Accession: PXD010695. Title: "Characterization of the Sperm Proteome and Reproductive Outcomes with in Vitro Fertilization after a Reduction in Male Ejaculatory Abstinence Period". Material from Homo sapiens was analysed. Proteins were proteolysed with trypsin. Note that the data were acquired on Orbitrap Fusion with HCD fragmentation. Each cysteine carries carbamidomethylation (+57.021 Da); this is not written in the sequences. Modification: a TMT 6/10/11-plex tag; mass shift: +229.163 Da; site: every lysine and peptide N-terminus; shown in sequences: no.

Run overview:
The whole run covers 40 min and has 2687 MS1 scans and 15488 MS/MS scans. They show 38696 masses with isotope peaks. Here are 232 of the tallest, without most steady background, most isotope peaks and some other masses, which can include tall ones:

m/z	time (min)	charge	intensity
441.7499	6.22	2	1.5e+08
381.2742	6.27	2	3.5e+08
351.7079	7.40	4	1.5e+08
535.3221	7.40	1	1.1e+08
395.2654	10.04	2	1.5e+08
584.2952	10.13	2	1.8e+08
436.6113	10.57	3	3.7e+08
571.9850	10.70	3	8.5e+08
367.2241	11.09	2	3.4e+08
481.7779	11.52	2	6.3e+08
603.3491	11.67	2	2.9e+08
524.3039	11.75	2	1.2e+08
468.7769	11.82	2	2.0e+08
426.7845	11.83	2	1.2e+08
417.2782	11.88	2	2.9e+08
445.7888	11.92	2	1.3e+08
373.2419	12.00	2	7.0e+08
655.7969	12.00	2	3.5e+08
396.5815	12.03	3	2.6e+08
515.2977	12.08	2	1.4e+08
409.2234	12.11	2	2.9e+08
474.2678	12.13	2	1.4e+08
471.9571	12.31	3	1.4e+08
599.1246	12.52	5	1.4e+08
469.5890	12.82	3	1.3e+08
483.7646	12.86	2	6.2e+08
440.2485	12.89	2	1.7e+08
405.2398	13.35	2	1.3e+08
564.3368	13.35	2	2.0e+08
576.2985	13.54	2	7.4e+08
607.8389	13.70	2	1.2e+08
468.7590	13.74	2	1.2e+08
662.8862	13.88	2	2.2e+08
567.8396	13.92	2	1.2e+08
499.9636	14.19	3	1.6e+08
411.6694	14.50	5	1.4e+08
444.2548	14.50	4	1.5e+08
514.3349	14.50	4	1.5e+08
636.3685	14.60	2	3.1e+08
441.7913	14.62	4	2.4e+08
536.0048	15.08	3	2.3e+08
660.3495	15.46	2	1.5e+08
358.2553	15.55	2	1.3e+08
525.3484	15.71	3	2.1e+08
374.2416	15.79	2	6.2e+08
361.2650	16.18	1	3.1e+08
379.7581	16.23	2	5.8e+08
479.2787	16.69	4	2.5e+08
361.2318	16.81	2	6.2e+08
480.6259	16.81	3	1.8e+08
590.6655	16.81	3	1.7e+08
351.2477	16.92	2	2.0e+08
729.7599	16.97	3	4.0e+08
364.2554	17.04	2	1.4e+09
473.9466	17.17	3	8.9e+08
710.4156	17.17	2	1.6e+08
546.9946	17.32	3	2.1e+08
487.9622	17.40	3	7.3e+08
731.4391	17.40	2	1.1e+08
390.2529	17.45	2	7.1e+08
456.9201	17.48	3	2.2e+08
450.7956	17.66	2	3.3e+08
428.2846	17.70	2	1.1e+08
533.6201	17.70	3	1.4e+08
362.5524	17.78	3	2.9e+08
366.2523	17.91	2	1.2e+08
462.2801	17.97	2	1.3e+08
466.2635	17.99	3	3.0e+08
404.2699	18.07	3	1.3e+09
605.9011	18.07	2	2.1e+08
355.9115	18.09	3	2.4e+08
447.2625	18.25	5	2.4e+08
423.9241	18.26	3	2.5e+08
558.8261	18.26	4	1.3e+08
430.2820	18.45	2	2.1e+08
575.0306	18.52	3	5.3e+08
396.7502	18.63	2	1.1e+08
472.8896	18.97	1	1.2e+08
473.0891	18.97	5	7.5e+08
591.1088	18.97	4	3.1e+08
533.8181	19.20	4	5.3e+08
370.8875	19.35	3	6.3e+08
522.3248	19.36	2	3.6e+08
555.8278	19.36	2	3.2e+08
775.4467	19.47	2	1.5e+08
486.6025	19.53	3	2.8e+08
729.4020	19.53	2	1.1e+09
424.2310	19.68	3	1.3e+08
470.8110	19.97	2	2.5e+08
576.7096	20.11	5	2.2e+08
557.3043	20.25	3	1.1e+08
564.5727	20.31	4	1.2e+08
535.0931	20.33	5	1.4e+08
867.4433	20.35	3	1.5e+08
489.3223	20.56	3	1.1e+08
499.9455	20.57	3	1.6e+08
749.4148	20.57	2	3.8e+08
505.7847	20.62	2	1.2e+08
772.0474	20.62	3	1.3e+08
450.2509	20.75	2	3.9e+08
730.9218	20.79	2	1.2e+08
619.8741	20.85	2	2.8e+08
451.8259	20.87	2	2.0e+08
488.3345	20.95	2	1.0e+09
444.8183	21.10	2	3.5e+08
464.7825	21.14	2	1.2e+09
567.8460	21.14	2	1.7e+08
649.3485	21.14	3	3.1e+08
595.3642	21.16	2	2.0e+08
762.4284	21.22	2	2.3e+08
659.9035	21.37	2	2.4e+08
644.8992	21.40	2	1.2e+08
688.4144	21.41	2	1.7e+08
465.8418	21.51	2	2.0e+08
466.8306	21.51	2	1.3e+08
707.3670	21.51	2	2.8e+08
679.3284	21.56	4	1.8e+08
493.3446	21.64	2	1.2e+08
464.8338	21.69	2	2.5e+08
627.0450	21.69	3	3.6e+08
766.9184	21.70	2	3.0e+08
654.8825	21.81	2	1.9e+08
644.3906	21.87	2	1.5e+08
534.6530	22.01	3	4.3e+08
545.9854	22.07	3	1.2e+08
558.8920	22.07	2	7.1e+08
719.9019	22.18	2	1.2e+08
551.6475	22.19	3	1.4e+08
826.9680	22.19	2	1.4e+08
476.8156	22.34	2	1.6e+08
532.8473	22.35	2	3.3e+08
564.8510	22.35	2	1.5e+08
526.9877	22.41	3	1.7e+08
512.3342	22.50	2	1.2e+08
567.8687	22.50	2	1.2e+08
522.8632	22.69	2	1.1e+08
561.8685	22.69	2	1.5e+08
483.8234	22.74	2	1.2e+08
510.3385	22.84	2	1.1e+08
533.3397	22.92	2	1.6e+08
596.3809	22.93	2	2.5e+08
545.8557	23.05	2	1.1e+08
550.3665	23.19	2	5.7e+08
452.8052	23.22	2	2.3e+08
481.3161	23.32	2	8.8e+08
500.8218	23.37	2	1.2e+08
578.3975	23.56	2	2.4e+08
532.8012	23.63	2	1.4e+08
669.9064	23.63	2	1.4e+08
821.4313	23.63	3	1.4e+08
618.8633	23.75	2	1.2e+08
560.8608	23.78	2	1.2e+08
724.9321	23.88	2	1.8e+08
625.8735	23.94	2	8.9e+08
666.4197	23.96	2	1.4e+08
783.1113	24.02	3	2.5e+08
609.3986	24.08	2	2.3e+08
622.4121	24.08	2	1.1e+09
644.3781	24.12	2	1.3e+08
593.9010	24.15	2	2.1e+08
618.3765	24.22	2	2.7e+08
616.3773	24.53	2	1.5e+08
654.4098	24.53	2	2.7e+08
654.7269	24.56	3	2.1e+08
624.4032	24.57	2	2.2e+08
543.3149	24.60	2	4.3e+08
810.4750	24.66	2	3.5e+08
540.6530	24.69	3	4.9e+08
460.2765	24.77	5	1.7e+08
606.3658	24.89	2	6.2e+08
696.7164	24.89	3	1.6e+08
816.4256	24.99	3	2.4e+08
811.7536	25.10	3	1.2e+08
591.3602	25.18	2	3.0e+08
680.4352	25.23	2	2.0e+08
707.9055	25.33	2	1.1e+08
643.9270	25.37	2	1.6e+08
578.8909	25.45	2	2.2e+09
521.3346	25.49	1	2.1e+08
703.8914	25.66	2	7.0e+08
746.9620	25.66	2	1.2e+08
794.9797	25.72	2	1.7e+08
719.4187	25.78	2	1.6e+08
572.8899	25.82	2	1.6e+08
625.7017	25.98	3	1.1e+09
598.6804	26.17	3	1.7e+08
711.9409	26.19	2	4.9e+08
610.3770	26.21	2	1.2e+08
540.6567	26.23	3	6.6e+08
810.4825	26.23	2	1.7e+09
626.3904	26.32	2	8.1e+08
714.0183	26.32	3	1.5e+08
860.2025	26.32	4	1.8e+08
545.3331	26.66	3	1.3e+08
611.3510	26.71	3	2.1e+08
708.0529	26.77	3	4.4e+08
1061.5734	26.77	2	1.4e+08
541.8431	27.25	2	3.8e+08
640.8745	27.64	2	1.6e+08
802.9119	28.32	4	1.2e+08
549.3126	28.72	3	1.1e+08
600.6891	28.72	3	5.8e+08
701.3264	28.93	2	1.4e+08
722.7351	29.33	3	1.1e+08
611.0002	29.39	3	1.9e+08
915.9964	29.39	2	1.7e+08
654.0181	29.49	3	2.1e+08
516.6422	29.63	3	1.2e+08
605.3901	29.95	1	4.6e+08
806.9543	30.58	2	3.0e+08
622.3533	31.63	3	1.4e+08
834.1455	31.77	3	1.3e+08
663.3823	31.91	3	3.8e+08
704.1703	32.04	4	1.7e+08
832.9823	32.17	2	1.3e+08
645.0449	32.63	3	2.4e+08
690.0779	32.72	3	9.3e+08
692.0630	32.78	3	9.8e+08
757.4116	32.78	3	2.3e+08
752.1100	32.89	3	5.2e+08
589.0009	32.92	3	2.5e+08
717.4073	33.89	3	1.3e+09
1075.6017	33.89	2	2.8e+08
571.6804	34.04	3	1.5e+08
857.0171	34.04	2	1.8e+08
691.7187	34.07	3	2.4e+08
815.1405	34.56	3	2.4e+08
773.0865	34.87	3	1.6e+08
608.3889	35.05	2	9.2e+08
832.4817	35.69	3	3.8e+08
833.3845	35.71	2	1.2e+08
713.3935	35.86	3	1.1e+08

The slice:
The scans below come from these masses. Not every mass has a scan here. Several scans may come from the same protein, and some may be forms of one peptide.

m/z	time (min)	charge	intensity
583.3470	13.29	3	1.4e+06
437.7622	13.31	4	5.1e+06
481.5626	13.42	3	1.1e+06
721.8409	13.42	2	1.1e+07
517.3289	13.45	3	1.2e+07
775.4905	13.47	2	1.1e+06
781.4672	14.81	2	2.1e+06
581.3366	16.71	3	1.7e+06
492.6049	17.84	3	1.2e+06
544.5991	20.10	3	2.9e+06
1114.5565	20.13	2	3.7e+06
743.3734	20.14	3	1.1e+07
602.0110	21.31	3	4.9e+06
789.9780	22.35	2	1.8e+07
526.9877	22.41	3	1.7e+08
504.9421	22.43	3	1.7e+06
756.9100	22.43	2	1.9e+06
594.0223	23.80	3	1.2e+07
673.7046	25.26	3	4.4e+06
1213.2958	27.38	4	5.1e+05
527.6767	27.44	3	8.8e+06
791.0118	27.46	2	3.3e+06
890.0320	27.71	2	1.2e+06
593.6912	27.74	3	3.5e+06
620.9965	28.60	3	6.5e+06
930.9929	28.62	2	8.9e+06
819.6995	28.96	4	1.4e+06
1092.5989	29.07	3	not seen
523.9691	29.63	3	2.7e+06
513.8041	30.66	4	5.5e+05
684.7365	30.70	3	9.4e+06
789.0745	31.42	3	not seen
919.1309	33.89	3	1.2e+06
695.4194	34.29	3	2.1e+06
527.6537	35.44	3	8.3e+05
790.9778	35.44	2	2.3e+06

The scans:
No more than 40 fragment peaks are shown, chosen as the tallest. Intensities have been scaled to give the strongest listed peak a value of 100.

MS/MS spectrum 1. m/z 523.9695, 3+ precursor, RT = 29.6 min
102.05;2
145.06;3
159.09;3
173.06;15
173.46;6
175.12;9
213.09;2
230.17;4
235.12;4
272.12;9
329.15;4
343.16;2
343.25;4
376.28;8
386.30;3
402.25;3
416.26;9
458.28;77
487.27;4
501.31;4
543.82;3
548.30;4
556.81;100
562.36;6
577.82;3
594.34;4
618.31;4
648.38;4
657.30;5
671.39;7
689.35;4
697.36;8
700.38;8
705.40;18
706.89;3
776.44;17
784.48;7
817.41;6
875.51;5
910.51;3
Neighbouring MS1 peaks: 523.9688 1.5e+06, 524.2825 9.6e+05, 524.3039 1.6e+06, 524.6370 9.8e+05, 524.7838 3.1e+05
Sequence: not identified

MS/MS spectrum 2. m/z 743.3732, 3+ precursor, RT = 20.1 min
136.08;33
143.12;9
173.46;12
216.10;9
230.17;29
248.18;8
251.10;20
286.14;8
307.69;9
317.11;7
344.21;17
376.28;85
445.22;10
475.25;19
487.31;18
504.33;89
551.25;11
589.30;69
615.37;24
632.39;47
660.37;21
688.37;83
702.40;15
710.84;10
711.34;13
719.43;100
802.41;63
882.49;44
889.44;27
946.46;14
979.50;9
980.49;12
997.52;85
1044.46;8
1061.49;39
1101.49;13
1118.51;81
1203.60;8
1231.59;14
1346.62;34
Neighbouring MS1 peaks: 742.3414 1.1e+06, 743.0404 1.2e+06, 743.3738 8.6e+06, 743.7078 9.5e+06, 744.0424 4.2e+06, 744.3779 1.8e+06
Sequence: NMNVNSGDGIDYSQQK
Confidence: firm
What each peak is:
* 719.43 = y4
* 504.33 = y2
* 376.28 = y1
* 997.52 = y6
* 688.37 = b4
* 1118.51 = b9
* 589.30 = b3
* 802.41 = b5
* 632.39 = y3
* 882.49 = y5
* 1061.49 = b8
* 1346.62 = b11
* 136.08 = immonium Y
* 230.17 = tag ion
* 889.44 = b6
* 615.37 = y3-NH3
* 660.37 = a4
* 251.10 = internal YS
* 475.25 = b2
* 487.31 = y2-NH3
* 344.21 = b1
* 702.40 = y4-NH3
* 1231.59 = b10
* 946.46 = b7
* 1101.49 = b9-NH3
* 980.49 = y6-NH3
* 216.10 = internal SQ
* 979.50 = y6-H2O
* 1044.46 = b8-NH3
* 286.14 = internal DGI
* 1203.60 = a10
* 317.11 = internal SGDG

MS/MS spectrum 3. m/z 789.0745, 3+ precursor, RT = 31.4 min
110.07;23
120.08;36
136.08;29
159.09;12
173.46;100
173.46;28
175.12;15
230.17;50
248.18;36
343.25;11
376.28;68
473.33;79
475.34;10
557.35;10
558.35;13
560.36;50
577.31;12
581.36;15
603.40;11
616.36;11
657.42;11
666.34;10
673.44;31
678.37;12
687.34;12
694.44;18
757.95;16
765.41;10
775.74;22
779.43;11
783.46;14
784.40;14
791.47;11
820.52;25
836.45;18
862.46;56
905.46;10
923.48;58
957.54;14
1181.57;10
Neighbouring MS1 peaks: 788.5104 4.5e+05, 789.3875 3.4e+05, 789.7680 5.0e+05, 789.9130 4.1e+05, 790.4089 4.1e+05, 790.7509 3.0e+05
Sequence: THLLTCGTGAFDPVCAFIR
Confidence: good
What each peak is:
* 862.46 = y7
* 230.17 = tag ion
* 120.08 = immonium F
* 110.07 = immonium H
* 694.44 = b4
* 581.36 = b3
* 175.12 = y1
* 765.41 = y6
* 666.34 = y5

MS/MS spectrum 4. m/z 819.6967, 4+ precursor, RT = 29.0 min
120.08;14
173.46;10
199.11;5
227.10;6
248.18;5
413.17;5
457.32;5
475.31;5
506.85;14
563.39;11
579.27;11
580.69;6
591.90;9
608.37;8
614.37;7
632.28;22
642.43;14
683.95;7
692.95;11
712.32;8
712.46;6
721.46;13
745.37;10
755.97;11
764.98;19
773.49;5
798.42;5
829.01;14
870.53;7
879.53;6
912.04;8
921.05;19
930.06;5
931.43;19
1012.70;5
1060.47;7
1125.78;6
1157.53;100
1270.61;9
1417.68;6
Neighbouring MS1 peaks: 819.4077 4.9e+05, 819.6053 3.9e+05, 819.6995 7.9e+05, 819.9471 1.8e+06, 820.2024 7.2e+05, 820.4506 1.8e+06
Sequence: KNVLVIGTTGSQTTFLPEGELPECAR
Confidence: firm
What each peak is:
* 1157.53 = y10
* 632.28 = y5
* 931.43 = y8
* 921.05 = b14-H2O++
* 764.98 = b11++
* 829.01 = b12++
* 120.08 = immonium F
* 642.43 = b8++
* 506.85 = b5++
* 721.46 = b10++
* 563.39 = b6++
* 692.95 = b9++
* 579.27 = y10++
* 755.97 = b11-H2O++
* 745.37 = y6
* 591.90 = b7++
* 1270.61 = y11
* 683.95 = b9-H2O++
* 1060.47 = y9
* 870.53 = b13-H2O++
* 712.46 = b10-H2O++
* 227.10 = internal PE
* 879.53 = b13++
* 1417.68 = y12
* 1125.78 = b6
* 1012.70 = b5
* 930.06 = b14++
* 413.17 = internal PEGE
* 199.11 = internal PE-CO
* 457.32 = b4++

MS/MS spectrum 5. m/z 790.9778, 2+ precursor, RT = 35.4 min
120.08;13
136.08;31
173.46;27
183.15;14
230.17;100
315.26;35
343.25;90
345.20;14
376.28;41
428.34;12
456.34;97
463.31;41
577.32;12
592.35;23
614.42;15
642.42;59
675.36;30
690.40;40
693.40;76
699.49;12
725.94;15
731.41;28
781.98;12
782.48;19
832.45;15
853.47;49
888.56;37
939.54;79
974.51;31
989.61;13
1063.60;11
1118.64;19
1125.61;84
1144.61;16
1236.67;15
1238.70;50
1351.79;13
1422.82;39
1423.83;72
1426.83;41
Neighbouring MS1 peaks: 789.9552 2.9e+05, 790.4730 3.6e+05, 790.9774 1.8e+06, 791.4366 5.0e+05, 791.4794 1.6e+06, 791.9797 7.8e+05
Sequence: LLWFVTESK
Confidence: firm
What each peak is:
* 230.17 = tag ion
* 456.34 = b2
* 343.25 = b1
* 1125.61 = y7
* 939.54 = y6
* 693.40 = y4
* 642.42 = b3
* 1238.70 = y8
* 463.31 = y2
* 376.28 = y1
* 888.56 = b5
* 315.26 = a1
* 592.35 = y3
* 1118.64 = b7
* 614.42 = a3
* 989.61 = b6
* 120.08 = immonium F
* 428.34 = a2
Probable co-eluting peptide: SPYLYPLYGLGELPQGFAR, 3+, precursor 790.76. Ions: b3 577.32, y6 675.36, b4 690.40, b5 853.47, y9 974.51, b7 1063.60, y11 1144.61

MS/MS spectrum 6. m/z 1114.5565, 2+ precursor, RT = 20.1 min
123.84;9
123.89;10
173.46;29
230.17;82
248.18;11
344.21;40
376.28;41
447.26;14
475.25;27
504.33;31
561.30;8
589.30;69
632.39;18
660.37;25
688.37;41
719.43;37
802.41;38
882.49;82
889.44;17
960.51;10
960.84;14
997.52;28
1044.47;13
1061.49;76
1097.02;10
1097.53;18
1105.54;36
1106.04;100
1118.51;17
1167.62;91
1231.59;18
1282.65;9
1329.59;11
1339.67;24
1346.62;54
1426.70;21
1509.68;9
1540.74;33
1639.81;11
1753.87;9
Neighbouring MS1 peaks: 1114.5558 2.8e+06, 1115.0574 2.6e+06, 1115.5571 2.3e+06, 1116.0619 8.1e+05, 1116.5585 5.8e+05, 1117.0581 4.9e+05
The same neutral mass as scan 2, at another charge and at about the same time. The peaks in common include scan 2's b10, b11, y1, y2, y3, y4, y5 and y6.
Sequence: NMNVNSGDGIDYSQQK
Confidence: firm
What each peak is:
* 1106.04 = precursor-NH3++
* 1167.62 = y8
* 882.49 = y5
* 230.17 = tag ion
* 1061.49 = b8
* 589.30 = b3
* 1346.62 = b11
* 688.37 = b4
* 376.28 = y1
* 344.21 = b1
* 802.41 = b5
* 719.43 = y4
* 1105.54 = precursor-H2O++
* 1540.74 = y12
* 504.33 = y2
* 997.52 = y6
* 475.25 = b2
* 660.37 = a4
* 1339.67 = y10
* 1426.70 = y11
* 632.39 = y3
* 1231.59 = b10
* 889.44 = b6
* 1118.51 = b9
* 447.26 = a2
* 1044.47 = b8-NH3
* 1639.81 = y13
* 1329.59 = b11-NH3
* 1509.68 = b12
* 1282.65 = y9
* 561.30 = a3

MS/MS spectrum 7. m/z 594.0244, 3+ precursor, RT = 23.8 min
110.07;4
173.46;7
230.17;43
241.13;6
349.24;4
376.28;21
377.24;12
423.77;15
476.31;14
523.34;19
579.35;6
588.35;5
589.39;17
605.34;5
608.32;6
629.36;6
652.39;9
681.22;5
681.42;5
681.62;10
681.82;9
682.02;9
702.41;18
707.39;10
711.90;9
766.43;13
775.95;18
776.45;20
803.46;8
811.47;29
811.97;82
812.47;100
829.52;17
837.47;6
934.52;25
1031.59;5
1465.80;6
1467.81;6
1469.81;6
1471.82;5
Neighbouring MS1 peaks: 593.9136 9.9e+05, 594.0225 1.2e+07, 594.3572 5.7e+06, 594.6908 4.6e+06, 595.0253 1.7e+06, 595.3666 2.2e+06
Sequence: FVITRPANEFK
Confidence: firm
What each peak is:
* 230.17 = tag ion
* 934.52 = y6
* 376.28 = y1
* 523.34 = y2
* 702.41 = y10++
* 829.52 = b5-NH3
* 589.39 = b3
* 423.77 = b5++
* 476.31 = b2
* 766.43 = y4
* 377.24 = b1
* 652.39 = y3
* 837.47 = y5
* 629.36 = b9++
* 588.35 = precursor-NH3+++
* 349.24 = a1

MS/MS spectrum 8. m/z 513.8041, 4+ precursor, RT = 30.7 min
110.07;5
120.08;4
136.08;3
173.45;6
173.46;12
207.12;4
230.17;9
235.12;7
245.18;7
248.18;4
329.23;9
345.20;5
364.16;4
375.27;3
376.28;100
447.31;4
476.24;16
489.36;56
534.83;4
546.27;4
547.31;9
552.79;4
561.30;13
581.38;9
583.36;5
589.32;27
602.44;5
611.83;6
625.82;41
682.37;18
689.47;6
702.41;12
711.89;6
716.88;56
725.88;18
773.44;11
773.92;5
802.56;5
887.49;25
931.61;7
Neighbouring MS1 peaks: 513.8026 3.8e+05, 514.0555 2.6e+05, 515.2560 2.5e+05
Sequence: DMLLANPHELSLLK
Confidence: firm
What each peak is:
* 376.28 = y1
* 716.88 = b11-H2O++
* 489.36 = y2
* 625.82 = b9++
* 589.32 = b3
* 887.49 = b6
* 725.88 = b11++
* 682.37 = b10++
* 476.24 = b2
* 561.30 = b8++
* 702.41 = b4
* 773.44 = b5
* 230.17 = tag ion
* 235.12 = internal PH
* 245.18 = y2++
* 931.61 = y6
* 689.47 = y4
* 583.36 = y8++
* 602.44 = y3
* 802.56 = y5
* 110.07 = immonium H
* 345.20 = b1
* 364.16 = internal PHE
* 552.79 = b8-NH3++
* 207.12 = internal PH-CO
* 534.83 = y7++

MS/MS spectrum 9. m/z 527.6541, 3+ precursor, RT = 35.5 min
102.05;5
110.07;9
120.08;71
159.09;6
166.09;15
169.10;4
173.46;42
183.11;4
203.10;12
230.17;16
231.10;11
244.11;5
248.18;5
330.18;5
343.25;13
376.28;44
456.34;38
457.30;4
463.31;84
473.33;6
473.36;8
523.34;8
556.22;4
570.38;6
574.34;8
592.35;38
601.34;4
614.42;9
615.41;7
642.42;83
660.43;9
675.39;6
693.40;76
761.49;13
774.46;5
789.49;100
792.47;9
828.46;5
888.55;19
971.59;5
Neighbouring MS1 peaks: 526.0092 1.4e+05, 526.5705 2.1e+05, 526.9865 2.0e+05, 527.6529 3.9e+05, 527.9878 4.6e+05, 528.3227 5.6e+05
Same neutral mass as scan 5, in a different charge state and at about the same time. Shared peaks include that scan's b1, b2, b3, b5, y1, y2, y3 and y4.
Sequence: LLWFVTESK
Confidence: firm
What each peak is:
* 789.49 = b4
* 463.31 = y2
* 642.42 = b3
* 693.40 = y4
* 120.08 = immonium F
* 376.28 = y1
* 592.35 = y3
* 456.34 = b2
* 888.55 = b5
* 230.17 = tag ion
* 343.25 = b1
* 761.49 = a4
* 203.10 = internal TE-CO
* 231.10 = internal TE
* 792.47 = y5
* 614.42 = a3
* 574.34 = y3-H2O
* 675.39 = y4-H2O
* 159.09 = immonium W
* 774.46 = y5-H2O
* 102.05 = immonium E
* 971.59 = b6-H2O

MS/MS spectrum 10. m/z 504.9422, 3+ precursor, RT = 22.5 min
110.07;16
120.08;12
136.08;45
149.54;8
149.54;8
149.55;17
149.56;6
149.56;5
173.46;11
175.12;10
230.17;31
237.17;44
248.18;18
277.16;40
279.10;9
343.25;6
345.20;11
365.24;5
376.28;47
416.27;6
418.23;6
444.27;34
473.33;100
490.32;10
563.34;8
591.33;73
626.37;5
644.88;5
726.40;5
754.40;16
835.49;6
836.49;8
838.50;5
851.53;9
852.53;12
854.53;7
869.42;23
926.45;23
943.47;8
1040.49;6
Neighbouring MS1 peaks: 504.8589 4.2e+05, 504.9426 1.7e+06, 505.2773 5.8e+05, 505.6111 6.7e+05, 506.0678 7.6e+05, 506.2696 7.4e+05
Sequence: DVFYDGNPK
Confidence: firm
What each peak is:
* 473.33 = y2
* 591.33 = b3
* 376.28 = y1
* 136.08 = immonium Y
* 237.17 = y2++
* 444.27 = b2
* 230.17 = tag ion
* 869.42 = b5
* 926.45 = b6
* 754.40 = b4
* 120.08 = immonium F
* 345.20 = b1
* 279.10 = internal YD
* 563.34 = a3
* 1040.49 = b7
* 416.27 = a2
* 726.40 = a4

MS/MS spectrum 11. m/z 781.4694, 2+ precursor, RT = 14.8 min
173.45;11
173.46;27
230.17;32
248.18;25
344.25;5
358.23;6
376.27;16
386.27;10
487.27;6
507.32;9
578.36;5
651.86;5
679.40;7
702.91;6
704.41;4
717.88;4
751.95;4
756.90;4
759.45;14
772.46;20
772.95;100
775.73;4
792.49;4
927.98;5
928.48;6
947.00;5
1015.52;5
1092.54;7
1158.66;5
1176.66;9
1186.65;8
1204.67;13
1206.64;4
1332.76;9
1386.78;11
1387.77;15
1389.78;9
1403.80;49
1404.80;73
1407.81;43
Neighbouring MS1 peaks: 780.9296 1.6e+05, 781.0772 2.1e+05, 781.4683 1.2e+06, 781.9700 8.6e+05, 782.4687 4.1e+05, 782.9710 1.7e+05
Sequence: RQQQLTAMK
Confidence: firm
What each peak is:
* 772.95 = precursor-NH3++
* 230.17 = tag ion
* 772.46 = precursor-H2O++
* 376.27 = y1
* 386.27 = b1
* 507.32 = y2
* 1176.66 = y8
* 1186.65 = b8
* 679.40 = y4
* 1158.66 = y8-H2O
* 578.36 = y3
* 792.49 = y5

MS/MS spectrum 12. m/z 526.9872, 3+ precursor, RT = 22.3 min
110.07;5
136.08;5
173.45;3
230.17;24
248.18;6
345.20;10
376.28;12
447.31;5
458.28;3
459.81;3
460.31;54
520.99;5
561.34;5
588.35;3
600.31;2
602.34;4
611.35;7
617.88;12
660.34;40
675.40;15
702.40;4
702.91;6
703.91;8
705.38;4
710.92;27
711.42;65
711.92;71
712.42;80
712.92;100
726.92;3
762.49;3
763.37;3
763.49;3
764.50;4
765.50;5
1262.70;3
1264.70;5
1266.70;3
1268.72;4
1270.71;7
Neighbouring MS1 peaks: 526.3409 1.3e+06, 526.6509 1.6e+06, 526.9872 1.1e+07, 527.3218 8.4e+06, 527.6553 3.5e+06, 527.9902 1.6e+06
Sequence: DLSDWKK
Confidence: good
What each peak is:
* 460.31 = y3++
* 660.34 = b4
* 230.17 = tag ion
* 617.88 = y6++
* 376.28 = y1
* 345.20 = b1
* 561.34 = y5++
* 520.99 = precursor-H2O+++
* 602.34 = b6++
* 458.28 = b2

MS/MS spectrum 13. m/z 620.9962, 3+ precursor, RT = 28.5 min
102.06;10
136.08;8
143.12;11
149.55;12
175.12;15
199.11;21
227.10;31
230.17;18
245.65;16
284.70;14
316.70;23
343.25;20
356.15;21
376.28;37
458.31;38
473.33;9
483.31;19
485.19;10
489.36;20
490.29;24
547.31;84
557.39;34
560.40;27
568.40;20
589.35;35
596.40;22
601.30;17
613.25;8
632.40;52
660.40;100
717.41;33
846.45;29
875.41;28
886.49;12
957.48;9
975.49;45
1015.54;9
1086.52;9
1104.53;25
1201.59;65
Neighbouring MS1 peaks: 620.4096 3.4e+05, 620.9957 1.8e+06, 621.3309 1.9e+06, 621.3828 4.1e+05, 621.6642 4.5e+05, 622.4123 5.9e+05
Sequence: IM(+15.99)GIPEEEQMGLLR
Confidence: firm
What each peak is:
* 660.40 = b4
* 547.31 = b3
* 1201.59 = y10
* 632.40 = a4
* 975.49 = y8
* 458.31 = y4
* 589.35 = y5
* 717.41 = y6
* 227.10 = internal PE
* 846.45 = y7
* 1104.53 = y9
* 490.29 = b2
* 596.40 = b4-CH4SO
* 199.11 = internal PE-CO
* 356.15 = internal PEE
* 343.25 = b1
* 483.31 = b3-CH4SO
* 230.17 = tag ion
* 601.30 = y10++
* 175.12 = y1
* 886.49 = b6
* 102.06 = immonium E
* 485.19 = internal PEEE
* 1015.54 = b7
* 1086.52 = y9-H2O
* 957.48 = y8-H2O
* 613.25 = internal PEEEQ

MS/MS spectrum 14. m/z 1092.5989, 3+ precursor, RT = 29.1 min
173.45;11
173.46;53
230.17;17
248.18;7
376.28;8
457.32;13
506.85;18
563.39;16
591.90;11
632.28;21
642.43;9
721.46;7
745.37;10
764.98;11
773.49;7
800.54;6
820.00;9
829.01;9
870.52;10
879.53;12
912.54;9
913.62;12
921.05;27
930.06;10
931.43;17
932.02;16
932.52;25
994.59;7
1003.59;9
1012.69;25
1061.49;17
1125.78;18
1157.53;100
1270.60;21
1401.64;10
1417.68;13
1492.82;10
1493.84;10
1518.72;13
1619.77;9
Same neutral mass as scan 4, at another charge and at about the same time. Shared peaks include that scan's b13++, b14++, y5, y6, y8, y10, y11 and y12.
Sequence: KNVLVIGTTGSQTTFLPEGELPECAR
Confidence: firm
What each peak is:
* 1157.53 = y10
* 921.05 = b14-H2O++
* 1012.69 = b5
* 1270.60 = y11
* 632.28 = y5
* 1125.78 = b6
* 506.85 = b5++
* 931.43 = y8
* 230.17 = tag ion
* 563.39 = b6++
* 457.32 = b4++
* 1518.72 = y13
* 1417.68 = y12
* 879.53 = b13++
* 913.62 = b4
* 764.98 = b11++
* 591.90 = b7++
* 745.37 = y6
* 870.52 = b13-H2O++
* 930.06 = b14++
* 829.01 = b12++
* 1619.77 = y14
* 1003.59 = b15++
* 642.43 = b8++
* 820.00 = b12-H2O++
* 994.59 = b15-H2O++
* 721.46 = b10++
* 800.54 = b3

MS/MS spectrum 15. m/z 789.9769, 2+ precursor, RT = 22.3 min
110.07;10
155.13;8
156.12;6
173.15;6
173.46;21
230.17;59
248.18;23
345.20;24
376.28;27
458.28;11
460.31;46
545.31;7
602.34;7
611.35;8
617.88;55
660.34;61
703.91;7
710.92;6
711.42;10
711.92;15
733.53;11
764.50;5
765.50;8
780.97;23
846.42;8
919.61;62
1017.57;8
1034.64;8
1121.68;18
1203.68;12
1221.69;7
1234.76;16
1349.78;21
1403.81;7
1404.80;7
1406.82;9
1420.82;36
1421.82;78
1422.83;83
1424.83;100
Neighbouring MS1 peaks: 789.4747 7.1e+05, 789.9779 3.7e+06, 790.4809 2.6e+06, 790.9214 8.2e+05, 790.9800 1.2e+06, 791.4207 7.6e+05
The same neutral mass as scan 12, at another charge and at about the same time. Shared peaks include that scan's b1, b2, b4, b6++, y1 and y6++.
Sequence: DLSDWKK
Confidence: firm
What each peak is:
* 919.61 = y3
* 660.34 = b4
* 230.17 = tag ion
* 617.88 = y6++
* 376.28 = y1
* 345.20 = b1
* 780.97 = precursor-H2O++
* 1121.68 = y5
* 1234.76 = y6
* 1203.68 = b6
* 458.28 = b2
* 733.53 = y2
* 1034.64 = y4
* 846.42 = b5
* 545.31 = b3
* 602.34 = b6++

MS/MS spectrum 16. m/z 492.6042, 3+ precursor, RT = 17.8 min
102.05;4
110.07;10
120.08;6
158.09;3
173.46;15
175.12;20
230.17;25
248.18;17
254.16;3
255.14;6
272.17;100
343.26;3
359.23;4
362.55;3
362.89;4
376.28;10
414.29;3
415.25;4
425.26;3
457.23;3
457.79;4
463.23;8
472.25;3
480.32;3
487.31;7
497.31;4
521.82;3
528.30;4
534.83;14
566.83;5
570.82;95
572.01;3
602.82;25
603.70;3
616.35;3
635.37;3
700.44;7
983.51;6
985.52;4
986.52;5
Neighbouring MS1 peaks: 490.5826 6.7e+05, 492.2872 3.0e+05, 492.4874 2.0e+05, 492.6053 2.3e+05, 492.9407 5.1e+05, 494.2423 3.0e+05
Sequence: LAFRPQM(+15.99)DPR
Confidence: firm
What each peak is:
* 272.17 = y2
* 602.82 = b8++
* 230.17 = tag ion
* 175.12 = y1
* 700.44 = b4-NH3
* 120.08 = immonium F
* 255.14 = y2-NH3
* 359.23 = b4++
* 254.16 = y2-H2O
* 343.26 = b1
* 414.29 = b2
* 158.09 = y1-NH3

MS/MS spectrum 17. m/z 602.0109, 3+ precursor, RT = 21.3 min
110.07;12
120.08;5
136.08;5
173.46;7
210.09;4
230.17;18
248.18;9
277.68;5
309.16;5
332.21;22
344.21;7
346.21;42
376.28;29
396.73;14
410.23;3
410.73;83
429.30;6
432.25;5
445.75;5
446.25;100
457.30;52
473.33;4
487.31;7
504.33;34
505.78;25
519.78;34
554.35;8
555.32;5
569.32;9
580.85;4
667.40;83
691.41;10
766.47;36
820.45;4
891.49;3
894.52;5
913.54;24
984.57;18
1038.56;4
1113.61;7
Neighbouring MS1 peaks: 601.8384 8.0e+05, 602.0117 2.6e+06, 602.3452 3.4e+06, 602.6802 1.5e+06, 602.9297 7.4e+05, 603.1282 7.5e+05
Sequence: NIPHEAFVYQK
Confidence: firm
What each peak is:
* 446.25 = b6++
* 410.73 = b5++
* 667.40 = y3
* 457.30 = b2
* 346.21 = b4++
* 766.47 = y4
* 504.33 = y2
* 519.78 = b7++
* 376.28 = y1
* 913.54 = y5
* 230.17 = tag ion
* 984.57 = y6
* 110.07 = immonium H
* 691.41 = b4
* 569.32 = b8++
* 554.35 = b3
* 487.31 = y2-NH3
* 344.21 = b1
* 1113.61 = y7
* 429.30 = a2
* 120.08 = immonium F
* 136.08 = immonium Y
* 820.45 = b5
* 1038.56 = b7
* 891.49 = b6

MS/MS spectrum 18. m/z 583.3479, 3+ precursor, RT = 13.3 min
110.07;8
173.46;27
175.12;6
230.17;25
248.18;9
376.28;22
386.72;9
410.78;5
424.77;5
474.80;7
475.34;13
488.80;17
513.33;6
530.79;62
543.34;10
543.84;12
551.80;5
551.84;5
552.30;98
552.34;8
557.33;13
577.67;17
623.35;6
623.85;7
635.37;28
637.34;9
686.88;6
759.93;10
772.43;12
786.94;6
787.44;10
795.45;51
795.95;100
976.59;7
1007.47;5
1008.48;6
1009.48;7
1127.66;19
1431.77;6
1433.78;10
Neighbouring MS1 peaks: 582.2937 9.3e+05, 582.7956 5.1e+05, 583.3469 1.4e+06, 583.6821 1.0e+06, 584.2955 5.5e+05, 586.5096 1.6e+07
Sequence: GKGFQHCVK
Confidence: firm
What each peak is:
* 635.37 = y3
* 230.17 = tag ion
* 376.28 = y1
* 488.80 = b5++
* 577.67 = precursor-NH3+++
* 557.33 = b6++
* 475.34 = y2
* 772.43 = y4
* 637.34 = b7++
* 386.72 = y4++
* 110.07 = immonium H
* 976.59 = b5
* 686.88 = b8++
* 424.77 = b4++

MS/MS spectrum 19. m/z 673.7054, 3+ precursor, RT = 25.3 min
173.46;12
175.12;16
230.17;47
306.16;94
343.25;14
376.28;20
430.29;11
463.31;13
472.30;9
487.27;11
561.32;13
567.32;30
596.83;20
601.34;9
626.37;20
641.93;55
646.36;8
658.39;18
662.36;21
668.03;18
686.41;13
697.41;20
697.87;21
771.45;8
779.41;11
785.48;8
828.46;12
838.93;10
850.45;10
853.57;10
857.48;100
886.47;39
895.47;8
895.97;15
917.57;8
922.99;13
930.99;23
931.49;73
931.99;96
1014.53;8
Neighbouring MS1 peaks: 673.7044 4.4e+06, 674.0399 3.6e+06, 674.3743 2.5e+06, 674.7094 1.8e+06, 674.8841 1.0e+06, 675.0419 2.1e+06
Sequence: IEEGLDQINKDMR
Confidence: firm
What each peak is:
* 857.48 = b11++
* 306.16 = y2
* 230.17 = tag ion
* 886.47 = b6
* 567.32 = y7++
* 668.03 = precursor-NH3+++
* 175.12 = y1
* 343.25 = b1
* 838.93 = y12++
* 472.30 = b2
* 601.34 = b3
* 771.45 = b5
* 1014.53 = b7

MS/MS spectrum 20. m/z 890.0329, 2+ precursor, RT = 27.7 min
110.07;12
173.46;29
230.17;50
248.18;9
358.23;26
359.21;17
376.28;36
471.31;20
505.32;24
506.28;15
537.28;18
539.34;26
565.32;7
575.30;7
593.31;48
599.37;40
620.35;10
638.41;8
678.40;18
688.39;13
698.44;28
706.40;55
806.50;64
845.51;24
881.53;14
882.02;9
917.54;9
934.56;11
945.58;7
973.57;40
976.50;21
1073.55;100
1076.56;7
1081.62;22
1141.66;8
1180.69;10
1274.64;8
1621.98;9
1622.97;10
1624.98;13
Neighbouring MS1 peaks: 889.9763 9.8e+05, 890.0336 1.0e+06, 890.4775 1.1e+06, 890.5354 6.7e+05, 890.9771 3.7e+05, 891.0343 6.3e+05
Sequence: QLQVFQPAVYK
Confidence: firm
What each peak is:
* 806.50 = y5
* 230.17 = tag ion
* 973.57 = b6
* 599.37 = b3
* 376.28 = y1
* 698.44 = b4
* 358.23 = b1
* 539.34 = y2
* 845.51 = b5
* 1081.62 = y7
* 471.31 = b2
* 934.56 = y6
* 1180.69 = y8
* 917.54 = y6-NH3
* 638.41 = y3
* 1141.66 = b8
* 945.58 = a6
Probable co-eluting peptide: EFSLPPCVDEK, 2+, precursor 889.97. Ions: y2 505.32, b2 506.28, b3 593.31, y3 620.35, b4 706.40, y6 976.50, y7 1073.55

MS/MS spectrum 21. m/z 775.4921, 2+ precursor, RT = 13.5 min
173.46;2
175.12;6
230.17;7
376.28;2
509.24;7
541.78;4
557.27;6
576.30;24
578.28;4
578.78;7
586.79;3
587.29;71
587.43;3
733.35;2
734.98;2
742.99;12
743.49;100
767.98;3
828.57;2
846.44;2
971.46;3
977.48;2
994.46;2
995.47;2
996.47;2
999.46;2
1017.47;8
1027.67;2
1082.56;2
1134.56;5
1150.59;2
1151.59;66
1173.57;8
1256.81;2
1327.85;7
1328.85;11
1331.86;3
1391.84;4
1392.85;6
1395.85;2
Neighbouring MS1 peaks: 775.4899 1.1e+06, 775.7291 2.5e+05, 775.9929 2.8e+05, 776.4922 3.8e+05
Sequence: KLQAQM(+15.99)K
Confidence: good
What each peak is:
* 743.49 = precursor-CH4SO++
* 230.17 = tag ion
* 587.43 = b1
* 828.57 = b3
* 376.28 = y1
* 1027.67 = b5

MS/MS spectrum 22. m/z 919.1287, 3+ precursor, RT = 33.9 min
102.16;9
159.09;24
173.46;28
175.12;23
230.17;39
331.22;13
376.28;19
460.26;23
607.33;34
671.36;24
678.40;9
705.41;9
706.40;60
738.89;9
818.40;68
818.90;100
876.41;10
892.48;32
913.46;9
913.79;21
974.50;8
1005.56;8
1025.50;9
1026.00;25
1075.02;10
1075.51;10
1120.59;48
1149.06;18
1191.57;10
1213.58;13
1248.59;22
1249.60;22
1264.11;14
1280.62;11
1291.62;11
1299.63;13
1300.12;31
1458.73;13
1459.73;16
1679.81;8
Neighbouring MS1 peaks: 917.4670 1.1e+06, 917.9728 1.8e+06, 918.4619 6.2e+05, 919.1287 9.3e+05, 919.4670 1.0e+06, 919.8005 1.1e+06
Sequence: TEFVWLDCPLGSMYRPVNWR
Confidence: firm
What each peak is:
* 818.90 = y13++ M+1
* 818.40 = y13++
* 706.40 = b4
* 1120.59 = b7
* 230.17 = tag ion
* 607.33 = b3
* 892.48 = b5
* 159.09 = immonium W
* 671.36 = y5
* 175.12 = y1
* 460.26 = b2
* 1249.60 = y10-NH3 M+1
* 1248.59 = y10-NH3
* 913.79 = precursor-NH3+++ M+1
* 1459.73 = y12-NH3 M+1
* 331.22 = b1
* 1458.73 = y12-NH3
* 1280.62 = b8
* 1191.57 = y9-NH3
* 1075.02 = y17++
* 1025.50 = y16++
* 678.40 = a4
* 913.46 = precursor-NH3+++
* 1005.56 = b6

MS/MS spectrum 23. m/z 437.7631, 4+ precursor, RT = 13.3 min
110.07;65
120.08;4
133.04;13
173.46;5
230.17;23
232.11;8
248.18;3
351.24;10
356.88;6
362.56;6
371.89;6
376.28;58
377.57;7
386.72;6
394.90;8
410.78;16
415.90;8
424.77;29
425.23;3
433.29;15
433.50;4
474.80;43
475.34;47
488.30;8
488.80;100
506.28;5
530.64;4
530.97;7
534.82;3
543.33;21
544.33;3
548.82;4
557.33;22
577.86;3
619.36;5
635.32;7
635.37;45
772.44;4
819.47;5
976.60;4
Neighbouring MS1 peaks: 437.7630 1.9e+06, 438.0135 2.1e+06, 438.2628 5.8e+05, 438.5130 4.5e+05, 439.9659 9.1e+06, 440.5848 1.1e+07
Same neutral mass as scan 18, at another charge and at about the same time. Recurring here: that scan's b5, b5++, b6++, y1, y2, y3, y4 and y4++.
Sequence: GKGFQHCVK
Confidence: firm
What each peak is:
* 488.80 = b5++
* 110.07 = immonium H
* 376.28 = y1
* 475.34 = y2
* 635.37 = y3
* 424.77 = b4++
* 230.17 = tag ion
* 557.33 = b6++
* 133.04 = immonium C(cam)
* 351.24 = b3++
* 386.72 = y4++
* 371.89 = b6+++
* 548.82 = b6-NH3++
* 433.50 = precursor-NH3++++
* 772.44 = y4
* 976.60 = b5
* 120.08 = immonium F
* 425.23 = b7+++

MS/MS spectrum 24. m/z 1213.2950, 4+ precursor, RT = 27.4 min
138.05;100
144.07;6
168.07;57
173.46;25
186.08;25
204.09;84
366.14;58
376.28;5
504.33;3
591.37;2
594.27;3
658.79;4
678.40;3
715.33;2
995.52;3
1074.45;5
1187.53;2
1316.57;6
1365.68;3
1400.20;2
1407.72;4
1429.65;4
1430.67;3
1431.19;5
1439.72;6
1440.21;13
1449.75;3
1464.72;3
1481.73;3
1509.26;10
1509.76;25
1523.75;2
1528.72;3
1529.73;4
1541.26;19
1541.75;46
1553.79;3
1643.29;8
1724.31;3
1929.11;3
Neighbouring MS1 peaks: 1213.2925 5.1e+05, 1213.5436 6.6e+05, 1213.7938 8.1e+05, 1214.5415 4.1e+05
Sequence: M(+15.99)CASYSELELVTSAEGLN(+1971.72)SSQK
Confidence: good
What each peak is:
* 138.05 = oxonium HexNAc fragment
* 204.09 = oxonium HexNAc
* 366.14 = oxonium HexHexNAc
* 168.07 = oxonium HexNAc-2H2O
* 1541.75 = Y1++ M+1
* 186.08 = oxonium HexNAc-H2O
* 1541.26 = Y1++
* 1440.21 = Y0++ M+1
* 1316.57 = b9
* 1439.72 = Y0++
* 144.07 = oxonium HexNAc fragment
* 376.28 = y1
* 1074.45 = b7
* 1429.65 = b10
* 1529.73 = b11 M+1
* 678.40 = y4
* 1528.72 = b11
* 1464.72 = b11-CH4SO
* 504.33 = y2
* 1187.53 = b8
* 591.37 = y3

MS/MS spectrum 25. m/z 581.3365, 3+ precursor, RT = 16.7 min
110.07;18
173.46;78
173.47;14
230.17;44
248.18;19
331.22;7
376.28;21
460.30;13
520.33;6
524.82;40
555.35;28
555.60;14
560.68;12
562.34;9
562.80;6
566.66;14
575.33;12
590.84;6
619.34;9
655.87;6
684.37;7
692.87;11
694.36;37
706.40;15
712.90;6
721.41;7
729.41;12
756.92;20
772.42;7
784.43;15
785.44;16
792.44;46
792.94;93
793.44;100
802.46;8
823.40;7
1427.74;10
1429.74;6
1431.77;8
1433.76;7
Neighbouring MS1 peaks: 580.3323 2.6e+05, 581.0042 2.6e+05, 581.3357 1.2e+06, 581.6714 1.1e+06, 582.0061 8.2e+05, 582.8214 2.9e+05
Sequence: TTFN(+0.98)EKGEK
Confidence: firm
What each peak is:
* 230.17 = tag ion
* 524.82 = y5++
* 694.36 = b4
* 376.28 = y1
* 706.40 = y8++
* 460.30 = y4++
* 575.33 = precursor-H2O+++
* 619.34 = b7++
* 562.34 = y3
* 331.22 = b1
* 823.40 = b5
* 655.87 = y7++
* 590.84 = b6++

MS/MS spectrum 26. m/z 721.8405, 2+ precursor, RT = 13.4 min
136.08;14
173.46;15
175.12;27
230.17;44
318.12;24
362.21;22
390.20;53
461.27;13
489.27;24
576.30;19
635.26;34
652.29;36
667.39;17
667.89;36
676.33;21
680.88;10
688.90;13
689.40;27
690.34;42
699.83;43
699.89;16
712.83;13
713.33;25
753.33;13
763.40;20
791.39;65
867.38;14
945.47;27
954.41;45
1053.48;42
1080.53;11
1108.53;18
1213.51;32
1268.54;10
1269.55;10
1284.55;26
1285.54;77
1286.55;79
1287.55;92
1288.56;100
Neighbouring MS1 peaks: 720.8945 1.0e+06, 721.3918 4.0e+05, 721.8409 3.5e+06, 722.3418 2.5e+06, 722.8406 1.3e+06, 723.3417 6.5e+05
Sequence: CVSNTPGYCR
Confidence: firm
What each peak is:
* 791.39 = b5
* 390.20 = b1
* 954.41 = y8
* 230.17 = tag ion
* 1053.48 = y9
* 690.34 = b4
* 652.29 = y5
* 635.26 = y5-NH3
* 175.12 = y1
* 945.47 = b7
* 713.33 = precursor-NH3++
* 489.27 = b2
* 318.12 = y2-NH3
* 362.21 = a1
* 763.40 = a5
* 576.30 = b3
* 1108.53 = b8
* 867.38 = y7
* 136.08 = immonium Y
* 461.27 = a2
* 753.33 = y6
* 1080.53 = a8

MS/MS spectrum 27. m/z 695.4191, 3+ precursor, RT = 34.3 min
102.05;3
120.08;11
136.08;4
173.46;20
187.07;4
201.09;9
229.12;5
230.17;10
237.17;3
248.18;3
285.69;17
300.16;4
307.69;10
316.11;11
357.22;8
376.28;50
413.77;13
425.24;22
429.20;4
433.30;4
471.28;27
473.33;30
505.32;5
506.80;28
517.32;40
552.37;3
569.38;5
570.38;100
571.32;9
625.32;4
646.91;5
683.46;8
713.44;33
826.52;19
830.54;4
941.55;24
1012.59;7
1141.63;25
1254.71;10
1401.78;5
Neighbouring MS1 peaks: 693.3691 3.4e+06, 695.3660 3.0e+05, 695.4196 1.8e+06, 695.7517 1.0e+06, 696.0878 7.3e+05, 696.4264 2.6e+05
Sequence: TSVPVLDAELFIPPK
Confidence: firm
What each peak is:
* 570.38 = y3
* 376.28 = y1
* 517.32 = b3
* 713.44 = b5
* 473.33 = y2
* 1141.63 = b9
* 941.55 = b7
* 425.24 = internal PVLD
* 826.52 = b6
* 285.69 = y3++
* 120.08 = immonium F
* 316.11 = internal DAE
* 230.17 = tag ion
* 1254.71 = b10
* 201.09 = internal AE
* 683.46 = y4
* 1012.59 = b8
* 229.12 = internal LD
* 1401.78 = b11
* 625.32 = internal PVLDAE
* 187.07 = internal DA
* 429.20 = internal LDAE
* 830.54 = y5
* 300.16 = internal LDA
* 552.37 = y3-H2O
* 237.17 = y2++
* 102.05 = immonium E

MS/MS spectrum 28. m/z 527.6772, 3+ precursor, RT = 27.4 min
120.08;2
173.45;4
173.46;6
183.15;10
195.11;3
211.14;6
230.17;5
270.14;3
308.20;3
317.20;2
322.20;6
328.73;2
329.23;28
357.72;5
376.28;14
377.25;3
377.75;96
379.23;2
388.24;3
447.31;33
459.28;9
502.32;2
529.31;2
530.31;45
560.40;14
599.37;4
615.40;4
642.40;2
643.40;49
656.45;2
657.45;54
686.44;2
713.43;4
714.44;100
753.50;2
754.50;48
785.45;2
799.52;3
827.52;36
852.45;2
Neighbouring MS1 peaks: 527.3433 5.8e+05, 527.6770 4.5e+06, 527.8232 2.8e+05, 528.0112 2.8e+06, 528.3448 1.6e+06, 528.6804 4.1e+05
Sequence: SAAAIALPPIAK
Confidence: firm
What each peak is:
* 714.44 = b6
* 377.75 = y5++
* 657.45 = y4
* 643.40 = b5
* 754.50 = y5
* 530.31 = b4
* 827.52 = b7
* 447.31 = y2
* 329.23 = y4++
* 560.40 = y3
* 376.28 = y1
* 183.15 = internal LP-CO
* 459.28 = b3
* 211.14 = internal LP
* 230.17 = tag ion
* 615.40 = a5
* 799.52 = a7
* 388.24 = b2
* 195.11 = internal PP
* 308.20 = internal LPP
* 686.44 = a6
* 379.23 = internal ALPP
* 317.20 = b1
* 502.32 = a4

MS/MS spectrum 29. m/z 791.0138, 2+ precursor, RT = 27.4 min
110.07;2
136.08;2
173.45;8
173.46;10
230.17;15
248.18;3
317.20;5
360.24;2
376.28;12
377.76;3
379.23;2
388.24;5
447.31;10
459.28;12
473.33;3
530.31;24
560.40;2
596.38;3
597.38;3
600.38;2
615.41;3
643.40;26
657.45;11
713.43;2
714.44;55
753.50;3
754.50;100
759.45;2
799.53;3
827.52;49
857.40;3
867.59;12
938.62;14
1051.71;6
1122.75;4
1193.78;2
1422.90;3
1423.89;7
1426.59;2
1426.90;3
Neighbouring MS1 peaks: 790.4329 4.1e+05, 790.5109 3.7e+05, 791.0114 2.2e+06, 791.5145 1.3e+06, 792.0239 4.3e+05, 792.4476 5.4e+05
The same neutral mass as scan 28, at another charge and at about the same time. The peaks in common include that scan's b5, b6, b7, y1, y2, y3, y4 and y5.
Sequence: SAAAIALPPIAK
Confidence: firm
What each peak is:
* 754.50 = y5
* 714.44 = b6
* 827.52 = b7
* 643.40 = b5
* 530.31 = b4
* 230.17 = tag ion
* 938.62 = y7
* 376.28 = y1
* 867.59 = y6
* 459.28 = b3
* 657.45 = y4
* 447.31 = y2
* 1051.71 = y8
* 388.24 = b2
* 317.20 = b1
* 1122.75 = y9
* 615.41 = a5
* 379.23 = internal ALPP
* 1193.78 = y10
* 560.40 = y3
* 360.24 = a2

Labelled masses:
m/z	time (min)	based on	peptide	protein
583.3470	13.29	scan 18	GKGFQHCVK	LRBA (or a close relative)
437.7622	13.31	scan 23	GKGFQHCVK	LRBA (or a close relative)
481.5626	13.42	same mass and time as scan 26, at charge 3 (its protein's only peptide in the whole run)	CVSNTPGYCR	DEFB132 (rests on one peptide)
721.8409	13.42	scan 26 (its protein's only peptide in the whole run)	CVSNTPGYCR	DEFB132 (rests on one peptide)
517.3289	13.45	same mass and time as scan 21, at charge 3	KLQAQM(+15.99)K	MYH9 (or a close relative)
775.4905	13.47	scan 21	KLQAQM(+15.99)K	MYH9 (or a close relative)
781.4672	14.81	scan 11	RQQQLTAMK	MYH9 (or a close relative)
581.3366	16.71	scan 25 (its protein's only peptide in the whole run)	TTFN(+0.98)EKGEK	CYLC1 (rests on one peptide)
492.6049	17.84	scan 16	LAFRPQM(+15.99)DPR	SELENOO
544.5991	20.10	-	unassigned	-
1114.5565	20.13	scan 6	NMNVNSGDGIDYSQQK	a variant or close relative of PACRG
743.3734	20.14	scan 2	NMNVNSGDGIDYSQQK	a variant or close relative of PACRG
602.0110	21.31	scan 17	NIPHEAFVYQK	PANK4
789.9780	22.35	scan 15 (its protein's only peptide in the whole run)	DLSDWKK	LYZL2 (rests on one peptide)
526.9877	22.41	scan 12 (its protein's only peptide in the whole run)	DLSDWKK	LYZL2 (rests on one peptide)
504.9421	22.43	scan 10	DVFYDGNPK	SELENOO
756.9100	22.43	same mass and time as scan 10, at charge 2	DVFYDGNPK	SELENOO
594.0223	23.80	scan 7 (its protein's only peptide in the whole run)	FVITRPANEFK	KCNU1 (rests on one peptide)
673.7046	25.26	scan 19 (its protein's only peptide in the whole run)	IEEGLDQINKDMR	SNAP23 (rests on one peptide)
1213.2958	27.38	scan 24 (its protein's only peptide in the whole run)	M(+15.99)CASYSELELVTSAEGLN(+1971.72)SSQK	DPEP3 (rests on one peptide)
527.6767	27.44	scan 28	SAAAIALPPIAK	LRBA (or a close relative)
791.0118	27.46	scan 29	SAAAIALPPIAK	LRBA (or a close relative)
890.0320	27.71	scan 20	QLQVFQPAVYK	FAM187B
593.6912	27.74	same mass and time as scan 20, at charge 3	QLQVFQPAVYK	FAM187B
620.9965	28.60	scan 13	IM(+15.99)GIPEEEQMGLLR	MYH9
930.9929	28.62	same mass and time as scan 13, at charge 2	IM(+15.99)GIPEEEQMGLLR	MYH9
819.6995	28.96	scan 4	KNVLVIGTTGSQTTFLPEGELPECAR	DDI2
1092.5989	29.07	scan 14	KNVLVIGTTGSQTTFLPEGELPECAR	DDI2
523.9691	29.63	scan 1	unassigned	-
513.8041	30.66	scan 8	DMLLANPHELSLLK	DDI2
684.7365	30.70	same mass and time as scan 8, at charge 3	DMLLANPHELSLLK	DDI2
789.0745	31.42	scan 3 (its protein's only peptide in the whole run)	THLLTCGTGAFDPVCAFIR	SEMA3E (rests on one peptide)
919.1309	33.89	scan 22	TEFVWLDCPLGSMYRPVNWR	FAM187B
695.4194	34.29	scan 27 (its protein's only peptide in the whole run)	TSVPVLDAELFIPPK	ELP1 (rests on one peptide)
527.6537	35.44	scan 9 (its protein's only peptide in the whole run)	LLWFVTESK	DIP2C (rests on one peptide)
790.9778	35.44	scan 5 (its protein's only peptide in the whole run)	LLWFVTESK	DIP2C (rests on one peptide)

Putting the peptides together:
- Scans 4, 8 and 14: 2 peptides of Protein DDI1 homolog 2 (DDI2, Q5TDH0). These scans cover residues 140-153 and 338-363 of its 399 residues.
- Scans 10 and 16: 2 peptides of Protein adenylyltransferase SelO, mitochondrial (SELENOO, Q9BVL4). These scans cover residues 229-237 and 492-501 of its 669 residues.
- Scans 11, 13 and 21: 3 peptides of Myosin-9 (MYH9, P35579). These scans cover residues 328-341, 802-810 and 1642-1648 of its 1960 residues. 2 of the peptides could also come from a close relative.
- Scans 18, 23, 28 and 29: 2 peptides of Lipopolysaccharide-responsive and beige-like anchor protein (LRBA, P50851). These scans cover residues 213-224 and 283-291 of its 2863 residues. Each could also come from a close relative.
- Scans 20 and 22: 2 peptides of Protein FAM187B (FAM187B, Q17R55). These scans cover residues 227-246 and 275-285 of its 369 residues.